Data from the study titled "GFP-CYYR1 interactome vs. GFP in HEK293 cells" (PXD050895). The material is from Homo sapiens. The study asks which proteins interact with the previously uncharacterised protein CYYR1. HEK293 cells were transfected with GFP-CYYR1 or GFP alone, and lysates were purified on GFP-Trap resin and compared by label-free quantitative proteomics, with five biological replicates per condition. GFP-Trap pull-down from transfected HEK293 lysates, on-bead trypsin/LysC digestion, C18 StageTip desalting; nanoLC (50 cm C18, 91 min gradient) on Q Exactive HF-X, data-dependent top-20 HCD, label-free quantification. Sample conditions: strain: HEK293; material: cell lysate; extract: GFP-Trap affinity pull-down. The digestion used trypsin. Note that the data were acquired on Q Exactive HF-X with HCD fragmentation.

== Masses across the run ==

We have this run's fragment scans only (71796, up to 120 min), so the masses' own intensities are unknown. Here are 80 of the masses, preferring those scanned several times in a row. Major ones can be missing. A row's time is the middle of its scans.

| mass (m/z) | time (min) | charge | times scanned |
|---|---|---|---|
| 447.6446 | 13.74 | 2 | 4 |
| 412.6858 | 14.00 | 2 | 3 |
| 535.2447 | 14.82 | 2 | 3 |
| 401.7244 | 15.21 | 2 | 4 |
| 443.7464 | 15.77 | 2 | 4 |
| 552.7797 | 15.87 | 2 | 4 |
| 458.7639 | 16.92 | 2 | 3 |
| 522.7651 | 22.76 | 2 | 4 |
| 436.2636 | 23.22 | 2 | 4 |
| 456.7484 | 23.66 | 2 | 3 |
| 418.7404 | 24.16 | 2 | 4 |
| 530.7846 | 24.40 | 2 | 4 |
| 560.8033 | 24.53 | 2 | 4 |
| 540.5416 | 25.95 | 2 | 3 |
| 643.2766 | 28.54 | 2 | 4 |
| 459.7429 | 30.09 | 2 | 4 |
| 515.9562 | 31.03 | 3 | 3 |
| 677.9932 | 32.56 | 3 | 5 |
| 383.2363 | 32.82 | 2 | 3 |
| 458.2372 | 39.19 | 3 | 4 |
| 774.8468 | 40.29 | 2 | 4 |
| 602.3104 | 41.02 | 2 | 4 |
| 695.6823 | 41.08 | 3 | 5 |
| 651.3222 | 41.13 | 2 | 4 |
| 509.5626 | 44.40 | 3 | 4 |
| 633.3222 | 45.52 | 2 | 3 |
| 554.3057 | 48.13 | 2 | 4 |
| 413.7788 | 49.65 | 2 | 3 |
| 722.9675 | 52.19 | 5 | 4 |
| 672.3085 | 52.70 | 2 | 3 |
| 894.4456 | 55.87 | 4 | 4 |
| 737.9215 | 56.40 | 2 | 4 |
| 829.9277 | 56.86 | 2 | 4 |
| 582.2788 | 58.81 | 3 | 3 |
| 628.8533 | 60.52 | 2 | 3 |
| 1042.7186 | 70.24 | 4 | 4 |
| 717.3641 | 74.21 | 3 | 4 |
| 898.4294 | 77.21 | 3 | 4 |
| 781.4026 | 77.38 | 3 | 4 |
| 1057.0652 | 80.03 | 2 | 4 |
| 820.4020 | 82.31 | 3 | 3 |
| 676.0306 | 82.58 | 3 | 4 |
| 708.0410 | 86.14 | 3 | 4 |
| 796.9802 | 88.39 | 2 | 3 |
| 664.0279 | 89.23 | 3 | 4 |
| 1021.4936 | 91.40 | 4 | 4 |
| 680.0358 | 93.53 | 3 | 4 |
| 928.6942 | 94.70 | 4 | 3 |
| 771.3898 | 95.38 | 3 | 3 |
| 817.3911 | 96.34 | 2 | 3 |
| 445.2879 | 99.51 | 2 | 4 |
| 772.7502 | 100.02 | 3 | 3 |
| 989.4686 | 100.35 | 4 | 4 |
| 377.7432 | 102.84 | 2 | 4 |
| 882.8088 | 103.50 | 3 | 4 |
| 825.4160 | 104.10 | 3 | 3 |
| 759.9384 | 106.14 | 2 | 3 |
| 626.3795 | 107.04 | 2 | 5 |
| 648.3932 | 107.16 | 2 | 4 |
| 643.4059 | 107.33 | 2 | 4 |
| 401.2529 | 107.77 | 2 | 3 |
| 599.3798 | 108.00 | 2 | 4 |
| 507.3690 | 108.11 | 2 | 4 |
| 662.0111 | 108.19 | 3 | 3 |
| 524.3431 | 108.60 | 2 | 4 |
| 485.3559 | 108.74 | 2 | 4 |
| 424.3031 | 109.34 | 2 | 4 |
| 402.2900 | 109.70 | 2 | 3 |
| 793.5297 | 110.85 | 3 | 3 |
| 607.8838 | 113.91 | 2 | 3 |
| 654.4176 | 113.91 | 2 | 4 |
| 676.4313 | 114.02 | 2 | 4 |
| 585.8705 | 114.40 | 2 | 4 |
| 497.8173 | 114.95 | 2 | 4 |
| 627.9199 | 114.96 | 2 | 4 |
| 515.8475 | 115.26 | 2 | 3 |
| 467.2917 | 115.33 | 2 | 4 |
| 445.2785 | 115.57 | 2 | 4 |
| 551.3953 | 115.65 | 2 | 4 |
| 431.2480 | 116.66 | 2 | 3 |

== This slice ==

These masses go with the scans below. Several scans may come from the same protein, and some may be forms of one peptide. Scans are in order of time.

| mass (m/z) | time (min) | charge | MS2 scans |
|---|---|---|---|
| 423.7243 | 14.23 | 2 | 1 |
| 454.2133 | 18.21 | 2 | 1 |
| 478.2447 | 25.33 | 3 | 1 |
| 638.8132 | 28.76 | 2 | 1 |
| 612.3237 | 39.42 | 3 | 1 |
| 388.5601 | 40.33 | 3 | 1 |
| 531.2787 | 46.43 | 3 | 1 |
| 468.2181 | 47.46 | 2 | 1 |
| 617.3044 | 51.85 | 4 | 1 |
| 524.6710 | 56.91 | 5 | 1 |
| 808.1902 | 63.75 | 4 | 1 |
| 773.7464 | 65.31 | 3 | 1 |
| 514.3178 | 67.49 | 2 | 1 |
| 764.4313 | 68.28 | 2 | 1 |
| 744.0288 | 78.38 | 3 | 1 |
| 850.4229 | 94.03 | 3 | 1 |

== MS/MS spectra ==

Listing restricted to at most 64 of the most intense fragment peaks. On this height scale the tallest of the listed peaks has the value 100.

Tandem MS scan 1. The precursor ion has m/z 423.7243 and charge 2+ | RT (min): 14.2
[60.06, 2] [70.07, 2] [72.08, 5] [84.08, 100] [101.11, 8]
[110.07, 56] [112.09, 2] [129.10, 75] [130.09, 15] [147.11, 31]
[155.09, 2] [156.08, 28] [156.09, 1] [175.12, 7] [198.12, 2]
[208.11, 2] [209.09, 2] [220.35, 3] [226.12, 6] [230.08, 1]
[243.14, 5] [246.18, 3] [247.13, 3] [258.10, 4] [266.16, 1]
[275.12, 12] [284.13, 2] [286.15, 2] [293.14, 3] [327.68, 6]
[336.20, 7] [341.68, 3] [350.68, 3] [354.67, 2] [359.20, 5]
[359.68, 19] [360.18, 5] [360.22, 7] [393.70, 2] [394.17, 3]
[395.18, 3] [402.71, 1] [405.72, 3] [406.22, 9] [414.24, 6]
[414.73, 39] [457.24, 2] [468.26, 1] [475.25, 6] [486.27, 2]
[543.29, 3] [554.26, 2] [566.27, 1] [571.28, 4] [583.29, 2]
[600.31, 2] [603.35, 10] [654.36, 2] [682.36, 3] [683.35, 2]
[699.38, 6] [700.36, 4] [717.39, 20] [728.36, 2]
Interpreted peaks:
- Imm-R-NH3, 112.09
- y1+, 175.12
- b2+, 286.15
- y6++, 359.20
- y4-NH3+, 457.24
- b4-H2O+, 468.26
- b4+, 486.27
- b5+, 543.29
- y6-H2O+, 699.38
- y6-NH3+, 700.36
- y6+, 717.39
Potential peptides:
1. ERSLGER (55%)
From: Zinc finger protein 251 (ZNF251, Q9BRH9), if the peptide is right
Probably mixed in: KNKDNVK (2+, m/z 423.24): y1+ 147.11, b2+ 243.14, y2+ 246.18, y3+ 360.22, y4+ 475.25, b5+ 600.31, y5+ 603.35

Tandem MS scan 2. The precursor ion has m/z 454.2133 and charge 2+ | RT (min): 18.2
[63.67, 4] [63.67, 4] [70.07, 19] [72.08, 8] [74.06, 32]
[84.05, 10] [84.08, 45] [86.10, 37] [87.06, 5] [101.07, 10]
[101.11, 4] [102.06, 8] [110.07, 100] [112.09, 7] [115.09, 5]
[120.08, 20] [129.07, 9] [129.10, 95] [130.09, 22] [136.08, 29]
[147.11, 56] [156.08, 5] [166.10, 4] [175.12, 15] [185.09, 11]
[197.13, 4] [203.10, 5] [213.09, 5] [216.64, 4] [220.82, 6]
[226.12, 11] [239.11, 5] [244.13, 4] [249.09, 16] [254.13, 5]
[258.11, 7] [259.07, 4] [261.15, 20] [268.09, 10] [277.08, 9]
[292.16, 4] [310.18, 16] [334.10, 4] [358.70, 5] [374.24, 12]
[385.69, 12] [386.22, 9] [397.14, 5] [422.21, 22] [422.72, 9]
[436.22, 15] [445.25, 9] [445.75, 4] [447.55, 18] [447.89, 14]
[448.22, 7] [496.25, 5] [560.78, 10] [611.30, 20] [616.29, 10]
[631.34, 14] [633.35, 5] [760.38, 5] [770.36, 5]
Interpreted peaks:
- Imm-E-H2O, 84.05
- Imm-K-NH3, 84.08
- Imm-L/I, 86.10
- Imm-N, 87.06
- Imm-K, 101.11
- Imm-E, 102.06
- y1-H2O+, 129.10
- y1-NH3+, 130.09
- y1+, 147.11
- b2-CH4SO+, 213.09
- y2-NH3+, 244.13
- a2+, 249.09
- int EGA, 258.11
- b2-H2O+, 259.07
- y2+, 261.15
- b2+, 277.08
- b3+, 334.10
- y3+, 374.24
- prec-CH4SO++, 422.21
- y6+, 631.34
- y7+, 760.38
Potential peptides:
1. M[+15.9949]EGAEINK (99%)
From: Kinesin-like protein KIF2C (KIF2C, Q99661)

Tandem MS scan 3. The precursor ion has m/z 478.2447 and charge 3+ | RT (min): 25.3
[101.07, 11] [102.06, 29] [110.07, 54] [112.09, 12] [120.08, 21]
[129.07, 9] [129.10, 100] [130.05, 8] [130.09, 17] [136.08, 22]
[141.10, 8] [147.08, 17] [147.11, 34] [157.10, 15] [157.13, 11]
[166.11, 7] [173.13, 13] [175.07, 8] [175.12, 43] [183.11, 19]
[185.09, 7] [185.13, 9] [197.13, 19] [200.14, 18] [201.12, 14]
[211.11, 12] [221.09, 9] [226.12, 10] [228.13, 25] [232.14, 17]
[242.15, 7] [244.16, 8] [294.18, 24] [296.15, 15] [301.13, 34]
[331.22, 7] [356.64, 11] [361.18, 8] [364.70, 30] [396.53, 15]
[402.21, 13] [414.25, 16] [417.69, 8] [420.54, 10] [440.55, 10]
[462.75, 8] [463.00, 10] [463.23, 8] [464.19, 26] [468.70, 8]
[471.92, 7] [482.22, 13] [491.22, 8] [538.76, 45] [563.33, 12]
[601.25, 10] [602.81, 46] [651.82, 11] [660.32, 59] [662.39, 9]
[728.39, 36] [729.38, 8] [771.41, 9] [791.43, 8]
Interpreted peaks:
- Imm-Q, 101.07
- Imm-E, 102.06
- Imm-R-NH3, 112.09
- y2++, 166.11
- y1+, 175.12
- a2+, 201.12
- b2-H2O+, 211.11
- y4++, 296.15
- y2+, 331.22
- y9+++, 402.21
- y6++, 417.69
- y10+++, 440.55
- y7++, 482.22
- y8++, 538.76
- y9++, 602.81
- y10++, 660.32
Potential peptides:
1. IDKLEQDMERR (99%)
From: Zinc finger CCCH domain-containing protein 15 (ZC3H15, Q8WU90)

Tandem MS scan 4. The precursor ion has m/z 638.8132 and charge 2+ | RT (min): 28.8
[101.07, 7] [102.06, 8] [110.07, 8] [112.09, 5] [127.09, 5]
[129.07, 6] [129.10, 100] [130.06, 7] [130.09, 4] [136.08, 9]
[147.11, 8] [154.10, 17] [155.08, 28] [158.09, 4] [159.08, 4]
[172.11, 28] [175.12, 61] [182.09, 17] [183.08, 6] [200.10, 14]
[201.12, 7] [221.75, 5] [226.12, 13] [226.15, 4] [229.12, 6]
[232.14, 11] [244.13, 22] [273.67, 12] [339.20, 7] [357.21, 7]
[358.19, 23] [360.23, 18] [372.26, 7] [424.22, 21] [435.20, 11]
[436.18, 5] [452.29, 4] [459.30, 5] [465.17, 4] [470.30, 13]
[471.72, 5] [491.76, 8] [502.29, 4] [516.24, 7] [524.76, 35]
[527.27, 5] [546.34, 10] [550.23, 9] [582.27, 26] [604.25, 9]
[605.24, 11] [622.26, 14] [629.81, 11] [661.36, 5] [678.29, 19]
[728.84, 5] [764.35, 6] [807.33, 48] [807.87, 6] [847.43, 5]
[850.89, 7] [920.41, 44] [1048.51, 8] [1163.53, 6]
Relative to scan 3, the neutral mass is about 156.10 Da lighter. The peaks in common include scan 3's y1+. Shifted by that mass, divided by the ion's charge: scan 3's y9++ to 524.76 (y8++ here), y10++ to 582.27 (y9++ here).
Interpreted peaks:
- Imm-Q, 101.07
- Imm-E, 102.06
- Imm-R-NH3, 112.09
- y1-NH3+, 158.09
- y1+, 175.12
- a2+, 201.12
- b2+, 229.12
- b3-H2O+, 339.20
- b3+, 357.21
- y3+, 435.20
- b4-H2O+, 452.29
- b4+, 470.30
- y8-NH3++, 516.24
- y8++, 524.76
- y4+, 550.23
- y9++, 582.27
- prec-H2O++, 629.81
- y5+, 678.29
- y6+, 807.33
- y7+, 920.41
- y8+, 1048.51
- y9+, 1163.53
Potential peptides:
1. IDKLEQDMER (99%)
From: Zinc finger CCCH domain-containing protein 15 (ZC3H15, Q8WU90)

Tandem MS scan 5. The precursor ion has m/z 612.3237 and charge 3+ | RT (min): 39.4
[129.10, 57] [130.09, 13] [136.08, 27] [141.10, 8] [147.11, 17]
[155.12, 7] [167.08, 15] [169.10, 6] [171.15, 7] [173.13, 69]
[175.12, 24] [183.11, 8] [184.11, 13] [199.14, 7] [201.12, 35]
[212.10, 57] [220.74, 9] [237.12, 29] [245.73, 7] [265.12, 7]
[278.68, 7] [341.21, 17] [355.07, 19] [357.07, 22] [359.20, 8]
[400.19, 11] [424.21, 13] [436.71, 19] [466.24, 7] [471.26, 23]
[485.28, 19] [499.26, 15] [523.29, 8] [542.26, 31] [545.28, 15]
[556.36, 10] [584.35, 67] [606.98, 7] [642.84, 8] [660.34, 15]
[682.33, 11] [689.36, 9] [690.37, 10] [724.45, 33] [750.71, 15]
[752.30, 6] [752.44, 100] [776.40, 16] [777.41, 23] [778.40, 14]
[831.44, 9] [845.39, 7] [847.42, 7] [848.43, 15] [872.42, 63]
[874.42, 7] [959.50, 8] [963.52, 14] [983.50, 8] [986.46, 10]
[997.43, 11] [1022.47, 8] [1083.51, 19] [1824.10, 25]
Interpreted peaks:
- y1-H2O+, 129.10
- y1-NH3+, 130.09
- Imm-Y, 136.08
- y1+, 147.11
- b6++, 341.21
- y4+, 424.21
- y8++, 436.71
- b4+, 471.26
- y5+, 523.29
- y10++, 542.26
- a5+, 556.36
- b5+, 584.35
- y6+, 660.34
- a7+, 724.45
- b7+, 752.44
- y8+, 872.42
- b9+, 963.52
- y9+, 986.46
- y10+, 1083.51
Potential peptides:
1. SRINLPAPNPDHVGGYK (99%)
From: Electrogenic aspartate/glutamate antiporter SLC25A13, mitochondrial (SLC25A13, Q9UJS0)

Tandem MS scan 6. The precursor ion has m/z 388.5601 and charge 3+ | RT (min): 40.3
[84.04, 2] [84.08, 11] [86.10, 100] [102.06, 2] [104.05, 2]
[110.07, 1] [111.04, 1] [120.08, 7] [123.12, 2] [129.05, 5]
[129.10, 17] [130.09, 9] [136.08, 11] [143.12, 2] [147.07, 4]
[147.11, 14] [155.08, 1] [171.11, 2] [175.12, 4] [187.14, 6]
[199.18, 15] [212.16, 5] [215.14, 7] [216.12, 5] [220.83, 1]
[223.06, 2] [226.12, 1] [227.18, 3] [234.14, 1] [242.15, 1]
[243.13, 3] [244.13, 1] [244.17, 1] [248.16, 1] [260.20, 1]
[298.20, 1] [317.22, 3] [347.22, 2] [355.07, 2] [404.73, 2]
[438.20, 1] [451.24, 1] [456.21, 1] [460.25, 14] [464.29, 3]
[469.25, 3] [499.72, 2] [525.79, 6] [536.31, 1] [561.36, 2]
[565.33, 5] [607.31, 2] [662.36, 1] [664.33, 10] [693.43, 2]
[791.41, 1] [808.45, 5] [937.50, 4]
Interpreted peaks:
- Imm-E-H2O, 84.04
- Imm-K-NH3, 84.08
- Imm-L/I, 86.10
- Imm-E, 102.06
- Imm-F, 120.08
- y1-H2O+, 129.10
- y1-NH3+, 130.09
- int GL-CO, 143.12
- y1+, 147.11
- int GL, 171.11
- a2+, 199.18
- int IE-CO, 215.14
- b2+, 227.18
- int IE, 243.13
- int DK, 244.13
- y2+, 260.20
- y3+, 317.22
- y6++, 347.22
- y7++, 404.73
- y8-H2O++, 460.25
- y4+, 464.29
- y8++, 469.25
- y9++, 525.79
- y5+, 565.33
- y6+, 693.43
- y7+, 808.45
- y8+, 937.50
Potential peptides:
1. IIEDKTFGLK (99%)
From: Zinc finger CCCH domain-containing protein 15 (ZC3H15, Q8WU90)

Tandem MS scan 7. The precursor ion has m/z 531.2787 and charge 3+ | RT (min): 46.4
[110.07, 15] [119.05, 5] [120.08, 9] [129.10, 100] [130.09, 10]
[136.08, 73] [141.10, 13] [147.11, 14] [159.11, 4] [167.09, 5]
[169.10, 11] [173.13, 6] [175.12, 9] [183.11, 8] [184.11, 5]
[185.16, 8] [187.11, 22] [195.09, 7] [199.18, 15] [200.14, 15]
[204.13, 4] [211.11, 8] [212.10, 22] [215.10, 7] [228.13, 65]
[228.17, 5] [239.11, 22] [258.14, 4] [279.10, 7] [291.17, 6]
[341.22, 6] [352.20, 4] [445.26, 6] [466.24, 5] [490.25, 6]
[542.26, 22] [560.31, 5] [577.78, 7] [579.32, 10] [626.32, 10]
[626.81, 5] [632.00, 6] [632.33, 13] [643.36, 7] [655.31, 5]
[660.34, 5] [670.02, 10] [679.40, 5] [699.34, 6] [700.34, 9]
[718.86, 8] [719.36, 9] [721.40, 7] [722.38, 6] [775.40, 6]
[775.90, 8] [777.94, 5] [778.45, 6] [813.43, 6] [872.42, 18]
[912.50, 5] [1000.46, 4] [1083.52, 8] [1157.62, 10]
Compared with scan 5, the neutral mass is about 243.14 Da lighter. Shared peaks include scan 5's y1+, y6+, y8+, y10+ and y10++. Shifted by that mass: that scan's b4+ to 228.13 (b2+ here), b5+ to 341.22 (b3+ here).
Interpreted peaks:
- Imm-H, 110.07
- y1-H2O+, 129.10
- y1-NH3+, 130.09
- Imm-Y, 136.08
- y1+, 147.11
- a2+, 200.14
- b2-NH3+, 211.11
- b2+, 228.13
- b3+, 341.22
- y10++, 542.26
- y11++, 577.78
- y12++, 626.32
- y6+, 660.34
- y8+, 872.42
- y10+, 1083.52
Potential peptides:
1. INLPAPNPDHVGGYK (99%)
From: Electrogenic aspartate/glutamate antiporter SLC25A13, mitochondrial (SLC25A13, Q9UJS0)

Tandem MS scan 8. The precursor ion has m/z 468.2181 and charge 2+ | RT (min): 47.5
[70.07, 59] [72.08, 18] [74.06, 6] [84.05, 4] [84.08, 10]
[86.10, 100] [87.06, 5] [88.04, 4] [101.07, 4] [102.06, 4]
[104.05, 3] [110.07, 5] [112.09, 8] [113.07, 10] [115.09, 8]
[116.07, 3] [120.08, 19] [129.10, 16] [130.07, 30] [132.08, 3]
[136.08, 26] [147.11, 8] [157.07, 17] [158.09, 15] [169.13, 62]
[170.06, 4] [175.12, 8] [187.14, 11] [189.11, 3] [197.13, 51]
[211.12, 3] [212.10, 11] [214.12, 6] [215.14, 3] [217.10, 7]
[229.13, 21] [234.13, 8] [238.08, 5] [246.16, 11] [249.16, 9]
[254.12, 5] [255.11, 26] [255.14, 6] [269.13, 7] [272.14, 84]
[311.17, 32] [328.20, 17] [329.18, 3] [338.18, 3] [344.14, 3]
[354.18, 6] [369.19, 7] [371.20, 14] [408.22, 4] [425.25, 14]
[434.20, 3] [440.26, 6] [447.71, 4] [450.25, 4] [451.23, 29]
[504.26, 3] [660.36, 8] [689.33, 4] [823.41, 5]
Interpreted peaks: none
Potential peptides: none found

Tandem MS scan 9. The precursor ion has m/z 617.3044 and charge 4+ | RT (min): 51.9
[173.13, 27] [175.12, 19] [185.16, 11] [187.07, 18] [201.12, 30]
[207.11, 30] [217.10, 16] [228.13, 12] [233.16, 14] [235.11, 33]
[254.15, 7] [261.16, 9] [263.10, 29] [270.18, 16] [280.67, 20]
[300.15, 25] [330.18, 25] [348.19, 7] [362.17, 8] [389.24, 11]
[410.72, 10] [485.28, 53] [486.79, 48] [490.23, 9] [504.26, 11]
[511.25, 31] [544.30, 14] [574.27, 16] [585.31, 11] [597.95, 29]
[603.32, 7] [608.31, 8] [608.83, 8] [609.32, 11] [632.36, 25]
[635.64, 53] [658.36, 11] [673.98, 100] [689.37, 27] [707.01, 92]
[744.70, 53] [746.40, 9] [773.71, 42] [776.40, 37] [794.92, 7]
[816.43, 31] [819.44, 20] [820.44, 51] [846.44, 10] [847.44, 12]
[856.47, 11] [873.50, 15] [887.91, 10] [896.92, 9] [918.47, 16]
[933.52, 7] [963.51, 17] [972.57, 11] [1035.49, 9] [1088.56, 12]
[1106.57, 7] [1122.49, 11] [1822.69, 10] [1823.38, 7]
Interpreted peaks:
- int SL-CO, 173.13
- y1+, 175.12
- int AD, 187.07
- int SL, 201.12
- a2+, 207.11
- b2-H2O+, 217.10
- b2+, 235.11
- y4++, 280.67
- int DLA, 300.15
- b3-H2O+, 330.18
- b3+, 348.19
- y9++, 511.25
- y16+++, 574.27
- y17+++, 597.95
- y18+++, 635.64
- y19+++, 673.98
- y20+++, 707.01
- y21+++, 744.70
- b7+, 746.40
- y22+++, 773.71
- b18-NH3++, 887.91
Potential peptides:
1. FSLVDLAGNERGADTSSADRQTR (90%)
From: Kinesin-like protein KIF2C (KIF2C, Q99661)
Probably mixed in: FDVQLKDLEK (2+, m/z 617.84): b2+ 263.10, b3+ 362.17, y3+ 389.24, b4+ 490.23, y4+ 504.26, y5+ 632.36, y7+ 873.50, y8+ 972.57, b9+ 1088.56

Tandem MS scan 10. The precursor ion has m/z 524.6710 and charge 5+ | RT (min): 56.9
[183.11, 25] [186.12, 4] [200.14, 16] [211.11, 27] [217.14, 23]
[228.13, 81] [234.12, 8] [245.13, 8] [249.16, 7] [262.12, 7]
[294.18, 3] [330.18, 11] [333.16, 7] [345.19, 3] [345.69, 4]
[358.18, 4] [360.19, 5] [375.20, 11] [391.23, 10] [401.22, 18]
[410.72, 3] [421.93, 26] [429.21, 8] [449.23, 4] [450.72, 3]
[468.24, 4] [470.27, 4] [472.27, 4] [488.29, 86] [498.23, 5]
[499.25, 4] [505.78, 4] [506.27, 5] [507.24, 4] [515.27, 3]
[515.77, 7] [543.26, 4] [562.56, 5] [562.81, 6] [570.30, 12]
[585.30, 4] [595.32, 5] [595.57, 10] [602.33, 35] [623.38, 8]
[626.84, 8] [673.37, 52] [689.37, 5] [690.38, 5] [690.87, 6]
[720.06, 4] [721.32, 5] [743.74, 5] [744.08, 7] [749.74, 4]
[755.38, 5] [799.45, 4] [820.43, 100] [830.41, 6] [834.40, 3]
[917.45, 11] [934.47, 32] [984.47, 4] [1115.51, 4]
Interpreted peaks:
- a2+, 249.16
- y7++, 449.23
- y8++, 505.78
- y8++ isotope, 506.27
- y9++, 570.30
- y10++, 626.84
- y11++, 690.87
- y12++, 755.38
Potential peptides:
1. YLNRFSSELEQIELHNSIRDR (90%)
From: Translation machinery-associated protein 16 (TMA16, Q96EY4)

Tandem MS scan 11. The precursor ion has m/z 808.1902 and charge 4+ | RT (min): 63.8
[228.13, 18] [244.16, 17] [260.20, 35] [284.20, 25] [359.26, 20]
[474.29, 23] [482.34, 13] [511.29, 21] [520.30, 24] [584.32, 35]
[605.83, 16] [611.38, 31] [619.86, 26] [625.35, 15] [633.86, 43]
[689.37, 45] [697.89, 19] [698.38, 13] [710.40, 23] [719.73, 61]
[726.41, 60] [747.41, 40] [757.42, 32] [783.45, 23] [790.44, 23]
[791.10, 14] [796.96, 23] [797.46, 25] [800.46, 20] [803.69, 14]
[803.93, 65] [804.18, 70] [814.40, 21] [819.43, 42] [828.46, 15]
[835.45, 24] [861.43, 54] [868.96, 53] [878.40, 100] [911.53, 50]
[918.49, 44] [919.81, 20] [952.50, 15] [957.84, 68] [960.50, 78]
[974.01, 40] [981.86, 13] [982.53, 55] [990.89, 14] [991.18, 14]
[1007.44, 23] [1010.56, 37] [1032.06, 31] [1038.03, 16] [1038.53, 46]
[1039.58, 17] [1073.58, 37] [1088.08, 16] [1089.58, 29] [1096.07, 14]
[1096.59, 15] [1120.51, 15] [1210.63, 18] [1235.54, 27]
Interpreted peaks:
- int QV, 228.13
- y2+, 260.20
- y3+, 359.26
- y4+, 474.29
- b4+, 482.34
- b9-H2O++, 511.29
- b9++, 520.30
- b10++, 584.32
- y11++, 605.83
- b5+, 611.38
- b11++, 633.86
- b12-NH3++, 689.37
- b12++, 697.89
- b19+++, 719.73
- b6+, 726.41
- b13++, 747.41
- b20+++, 757.42
- b21+++, 790.44
- b14++, 796.96
- b14++ isotope, 797.46
- prec-H2O++++, 803.69
- prec-NH3++++, 803.93
- prec-NH3++++ isotope, 804.18
- y15++, 819.43
- b22+++, 828.46
- y23+++, 835.45
- y8+, 861.43
- y16++, 868.96
- b8+, 911.53
- y17++, 918.49
- b26+++, 957.84
- y9+, 960.50
- y18-NH3++, 974.01
- y18++, 982.53
- b18++, 1010.56
- y19++, 1032.06
- b9+, 1039.58
- y10+, 1073.58
- y20++, 1096.07
- y11+, 1210.63
Potential peptides:
1. LRVLEDGKQQVQVVGLQEHLVNSADDVIK (99%)
From: Kinesin-like protein KIF2C (KIF2C, Q99661)

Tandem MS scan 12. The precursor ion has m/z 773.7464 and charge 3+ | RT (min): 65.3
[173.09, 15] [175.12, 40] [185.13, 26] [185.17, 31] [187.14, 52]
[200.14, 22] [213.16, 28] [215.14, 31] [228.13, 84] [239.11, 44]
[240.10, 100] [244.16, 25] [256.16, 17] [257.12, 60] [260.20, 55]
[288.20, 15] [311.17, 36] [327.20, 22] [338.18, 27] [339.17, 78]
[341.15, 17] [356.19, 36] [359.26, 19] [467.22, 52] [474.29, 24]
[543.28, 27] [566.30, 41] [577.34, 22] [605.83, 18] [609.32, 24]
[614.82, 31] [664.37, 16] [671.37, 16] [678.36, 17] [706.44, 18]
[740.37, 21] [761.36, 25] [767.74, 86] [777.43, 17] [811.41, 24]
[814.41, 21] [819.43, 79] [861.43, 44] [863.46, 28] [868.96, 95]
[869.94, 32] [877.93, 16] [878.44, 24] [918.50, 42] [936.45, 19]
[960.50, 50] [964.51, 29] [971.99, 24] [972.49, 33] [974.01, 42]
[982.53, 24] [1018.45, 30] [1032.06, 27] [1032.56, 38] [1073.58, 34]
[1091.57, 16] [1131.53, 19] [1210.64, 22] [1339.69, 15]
Against scan 11, this peptide measures about 910.51 Da lighter. Shared peaks include scan 11's y10+, y11+, y11++, y15++, y16++, y17++, y18++ and y19++.
Interpreted peaks:
- int LV-CO, 185.17
- int QV-CO, 200.14
- int LV, 213.16
- int QV, 228.13
- b2-H2O+, 239.11
- b2-NH3+, 240.10
- int VVG, 256.16
- b2+, 257.12
- y2+, 260.20
- int VQV, 327.20
- b3-H2O+, 338.18
- b3-NH3+, 339.17
- b3+, 356.19
- y3+, 359.26
- b4-NH3+, 467.22
- y4+, 474.29
- b5-NH3+, 566.30
- y11++, 605.83
- b11-H2O++, 614.82
- b6-H2O+, 664.37
- prec-H2O+++, 767.74
- y15++, 819.43
- y8+, 861.43
- y16++, 868.96
- y17++, 918.50
- y9+, 960.50
- b18-H2O++, 971.99
- b18-H2O++ isotope, 972.49
- y18-NH3++, 974.01
- y18++, 982.53
- y19++, 1032.06
- y19++ isotope, 1032.56
- y10+, 1073.58
- y11+, 1210.64
- y12+, 1339.69
Potential peptides:
1. QQVQVVGLQEHLVNSADDVIK (99%)
From: Kinesin-like protein KIF2C (KIF2C, Q99661)

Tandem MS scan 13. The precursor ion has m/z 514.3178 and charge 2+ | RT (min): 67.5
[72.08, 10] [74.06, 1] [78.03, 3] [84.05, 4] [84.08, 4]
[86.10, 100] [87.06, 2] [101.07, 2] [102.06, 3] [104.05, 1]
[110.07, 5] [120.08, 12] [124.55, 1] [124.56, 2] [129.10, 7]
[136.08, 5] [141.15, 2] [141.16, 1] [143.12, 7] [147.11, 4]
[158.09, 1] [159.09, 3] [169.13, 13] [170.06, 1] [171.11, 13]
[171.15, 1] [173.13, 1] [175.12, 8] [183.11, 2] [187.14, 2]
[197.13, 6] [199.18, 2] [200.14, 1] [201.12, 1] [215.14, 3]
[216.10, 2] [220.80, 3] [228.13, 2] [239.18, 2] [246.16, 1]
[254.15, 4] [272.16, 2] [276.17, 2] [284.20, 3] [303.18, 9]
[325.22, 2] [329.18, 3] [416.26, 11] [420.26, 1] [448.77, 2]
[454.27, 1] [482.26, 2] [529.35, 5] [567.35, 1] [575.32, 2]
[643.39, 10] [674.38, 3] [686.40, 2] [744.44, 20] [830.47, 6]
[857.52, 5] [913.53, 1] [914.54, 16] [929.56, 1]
Interpreted peaks:
- Imm-T, 74.06
- Imm-L/I, 86.10
- Imm-N, 87.06
- a2+, 143.12
- y1-NH3+, 158.09
- b2+, 171.11
- y1+, 175.12
- int LT-CO, 187.14
- int LT-H2O, 197.13
- int NL-CO, 200.14
- int LT, 215.14
- int TN, 216.10
- int NL, 228.13
- y2+, 246.16
- int GLT-H2O, 254.15
- int GLT, 272.16
- b3+, 284.20
- y3+, 303.18
- int LTN, 329.18
- y4+, 416.26
- y8-H2O++, 420.26
- y9-H2O++, 448.77
- b5-NH3+, 482.26
- y5+, 529.35
- y6+, 643.39
- y7+, 744.44
- y8+, 857.52
- y9+, 914.54
Potential peptides:
1. IGLTNLLGAR (99%)
From: FAST kinase domain-containing protein 3, mitochondrial (FASTKD3, Q14CZ7)

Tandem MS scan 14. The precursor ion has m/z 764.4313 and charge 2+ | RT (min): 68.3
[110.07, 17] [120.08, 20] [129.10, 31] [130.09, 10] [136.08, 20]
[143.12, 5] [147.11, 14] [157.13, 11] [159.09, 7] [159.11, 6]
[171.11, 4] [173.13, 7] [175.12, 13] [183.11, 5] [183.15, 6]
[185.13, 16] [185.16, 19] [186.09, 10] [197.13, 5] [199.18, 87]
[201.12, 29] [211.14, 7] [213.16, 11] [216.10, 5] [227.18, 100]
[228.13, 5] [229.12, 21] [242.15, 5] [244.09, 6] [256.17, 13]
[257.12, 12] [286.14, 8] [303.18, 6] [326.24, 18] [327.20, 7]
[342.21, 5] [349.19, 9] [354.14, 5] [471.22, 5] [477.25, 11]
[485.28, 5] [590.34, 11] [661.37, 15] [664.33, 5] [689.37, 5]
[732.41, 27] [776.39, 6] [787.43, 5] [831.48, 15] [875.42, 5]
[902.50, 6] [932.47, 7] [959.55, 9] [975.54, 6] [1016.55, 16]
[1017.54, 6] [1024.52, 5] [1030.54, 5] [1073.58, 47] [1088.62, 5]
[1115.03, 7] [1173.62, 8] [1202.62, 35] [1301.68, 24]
Interpreted peaks:
- y1-H2O+, 129.10
- y1-NH3+, 130.09
- int AV-CO, 143.12
- y1+, 147.11
- int AL-CO, 157.13
- int AV, 171.11
- int AL, 185.13
- int IV-CO, 185.16
- int GGA, 186.09
- a2+, 199.18
- int VE-CO, 201.12
- int IV, 213.16
- b2+, 227.18
- int GAV, 228.13
- int VE, 229.12
- int LQ, 242.15
- int EGG, 244.09
- int AAL, 256.17
- int VEG, 286.14
- b3+, 326.24
- y3+, 349.19
- y4+, 477.25
- y5+, 590.34
- y6+, 661.37
- y7+, 732.41
- y8+, 831.48
- y9+, 902.50
- y10+, 959.55
- y11+, 1016.55
- y12+, 1073.58
- y13+, 1202.62
- y14+, 1301.68
Potential peptides:
1. IIVEGGGAVAALQAMK (99%)
From: Armadillo repeat-containing protein 6 (ARMC6, Q6NXE6)

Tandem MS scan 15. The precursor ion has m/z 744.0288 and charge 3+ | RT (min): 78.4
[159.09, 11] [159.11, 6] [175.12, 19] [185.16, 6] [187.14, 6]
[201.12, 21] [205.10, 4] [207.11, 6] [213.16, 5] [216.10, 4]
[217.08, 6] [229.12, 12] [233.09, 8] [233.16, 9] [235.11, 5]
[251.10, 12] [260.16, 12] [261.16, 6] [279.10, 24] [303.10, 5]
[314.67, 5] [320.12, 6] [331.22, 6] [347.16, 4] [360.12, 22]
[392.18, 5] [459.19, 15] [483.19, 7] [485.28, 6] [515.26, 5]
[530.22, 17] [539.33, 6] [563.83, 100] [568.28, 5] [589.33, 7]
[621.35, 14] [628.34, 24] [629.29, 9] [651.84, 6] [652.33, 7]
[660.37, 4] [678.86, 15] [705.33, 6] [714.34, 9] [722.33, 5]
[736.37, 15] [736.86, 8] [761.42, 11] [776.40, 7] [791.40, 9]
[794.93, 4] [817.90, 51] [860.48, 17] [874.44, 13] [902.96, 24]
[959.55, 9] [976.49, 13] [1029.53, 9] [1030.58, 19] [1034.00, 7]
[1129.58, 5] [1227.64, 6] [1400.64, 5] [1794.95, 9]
Interpreted peaks:
- y1+, 175.12
- int FG, 205.10
- a2+, 251.10
- b2+, 279.10
- int DFG, 320.12
- y2+, 331.22
- int IYD, 392.18
- b4+, 483.19
- y9++, 563.83
- y10++, 621.35
- y11++, 678.86
- y12++, 736.37
- y13++, 817.90
- y14++, 874.44
- y15++, 902.96
- y16++, 976.49
- y17++, 1034.00
Potential peptides:
1. YDFGIYDDDPEIITLERR (99%)
From: DnaJ homolog subfamily C member 10 (DNAJC10, Q8IXB1)

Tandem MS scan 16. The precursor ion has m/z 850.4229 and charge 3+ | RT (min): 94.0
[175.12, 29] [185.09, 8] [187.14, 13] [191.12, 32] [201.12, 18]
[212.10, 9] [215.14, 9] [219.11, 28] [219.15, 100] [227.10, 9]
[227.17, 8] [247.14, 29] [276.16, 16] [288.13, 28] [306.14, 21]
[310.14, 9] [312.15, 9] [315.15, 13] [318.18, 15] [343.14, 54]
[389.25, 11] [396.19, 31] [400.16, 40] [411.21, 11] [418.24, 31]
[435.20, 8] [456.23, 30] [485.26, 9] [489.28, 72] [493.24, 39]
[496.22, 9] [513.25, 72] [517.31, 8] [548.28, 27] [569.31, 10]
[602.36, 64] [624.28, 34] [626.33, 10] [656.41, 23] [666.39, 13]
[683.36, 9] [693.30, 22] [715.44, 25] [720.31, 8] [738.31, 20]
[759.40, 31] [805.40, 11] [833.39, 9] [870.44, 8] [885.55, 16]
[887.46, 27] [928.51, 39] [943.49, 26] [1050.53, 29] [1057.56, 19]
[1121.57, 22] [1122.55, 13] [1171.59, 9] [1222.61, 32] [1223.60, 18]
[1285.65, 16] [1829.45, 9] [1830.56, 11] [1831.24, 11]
Interpreted peaks:
- y1+, 175.12
- a2+, 191.12
- b2+, 219.11
- y2+, 276.16
- b3-H2O+, 288.13
- b3+, 306.14
- y3+, 389.25
- b4-H2O+, 435.20
- y4+, 517.31
- y6+, 759.40
- y7-NH3+, 870.44
- y7+, 887.46
- y8+, 1050.53
- y9+, 1121.57
- y19++, 1122.55
- y10+, 1222.61
Potential peptides:
1. AFSFPETVFTTVTAYQNQQITR (99%)
From: T-box transcription factor TBX18 (TBX18, O95935)

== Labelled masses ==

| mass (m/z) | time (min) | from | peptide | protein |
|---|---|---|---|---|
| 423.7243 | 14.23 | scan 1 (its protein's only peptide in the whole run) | ERSLGER (uncertain) | ZNF251, if the peptide is right (rests on one peptide) |
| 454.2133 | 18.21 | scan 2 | M[+15.9949]EGAEINK | KIF2C |
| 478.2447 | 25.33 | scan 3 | IDKLEQDMERR | ZC3H15 |
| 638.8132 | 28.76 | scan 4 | IDKLEQDMER | ZC3H15 |
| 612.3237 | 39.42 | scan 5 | SRINLPAPNPDHVGGYK | SLC25A13 |
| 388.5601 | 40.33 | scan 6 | IIEDKTFGLK | ZC3H15 |
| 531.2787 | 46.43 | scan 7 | INLPAPNPDHVGGYK | SLC25A13 |
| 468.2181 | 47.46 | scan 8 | unassigned | - |
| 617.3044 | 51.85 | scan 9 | FSLVDLAGNERGADTSSADRQTR | KIF2C |
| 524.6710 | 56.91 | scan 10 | YLNRFSSELEQIELHNSIRDR | TMA16 |
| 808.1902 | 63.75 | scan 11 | LRVLEDGKQQVQVVGLQEHLVNSADDVIK | KIF2C |
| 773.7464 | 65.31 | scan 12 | QQVQVVGLQEHLVNSADDVIK | KIF2C |
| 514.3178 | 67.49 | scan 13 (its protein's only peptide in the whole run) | IGLTNLLGAR | FASTKD3 (rests on one peptide) |
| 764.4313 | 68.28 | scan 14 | IIVEGGGAVAALQAMK | ARMC6 |
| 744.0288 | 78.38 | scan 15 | YDFGIYDDDPEIITLERR | DNAJC10 |
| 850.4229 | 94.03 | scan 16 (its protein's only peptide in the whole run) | AFSFPETVFTTVTAYQNQQITR | TBX18 (rests on one peptide) |

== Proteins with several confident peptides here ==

- Scans 2, 9, 11 and 12: 4 peptides of Kinesin-like protein KIF2C (KIF2C, Q99661). These scans cover residues 419-447 and 488-518 of its 725 residues.
- Scans 3, 4 and 6: 3 peptides of Zinc finger CCCH domain-containing protein 15 (ZC3H15, Q8WU90). These scans cover residues 23-32 and 267-277 of its 426 residues.
- Scans 5 and 7: 2 peptides of Electrogenic aspartate/glutamate antiporter SLC25A13, mitochondrial (SLC25A13, Q9UJS0). These scans cover residues 625-641 of its 675 residues.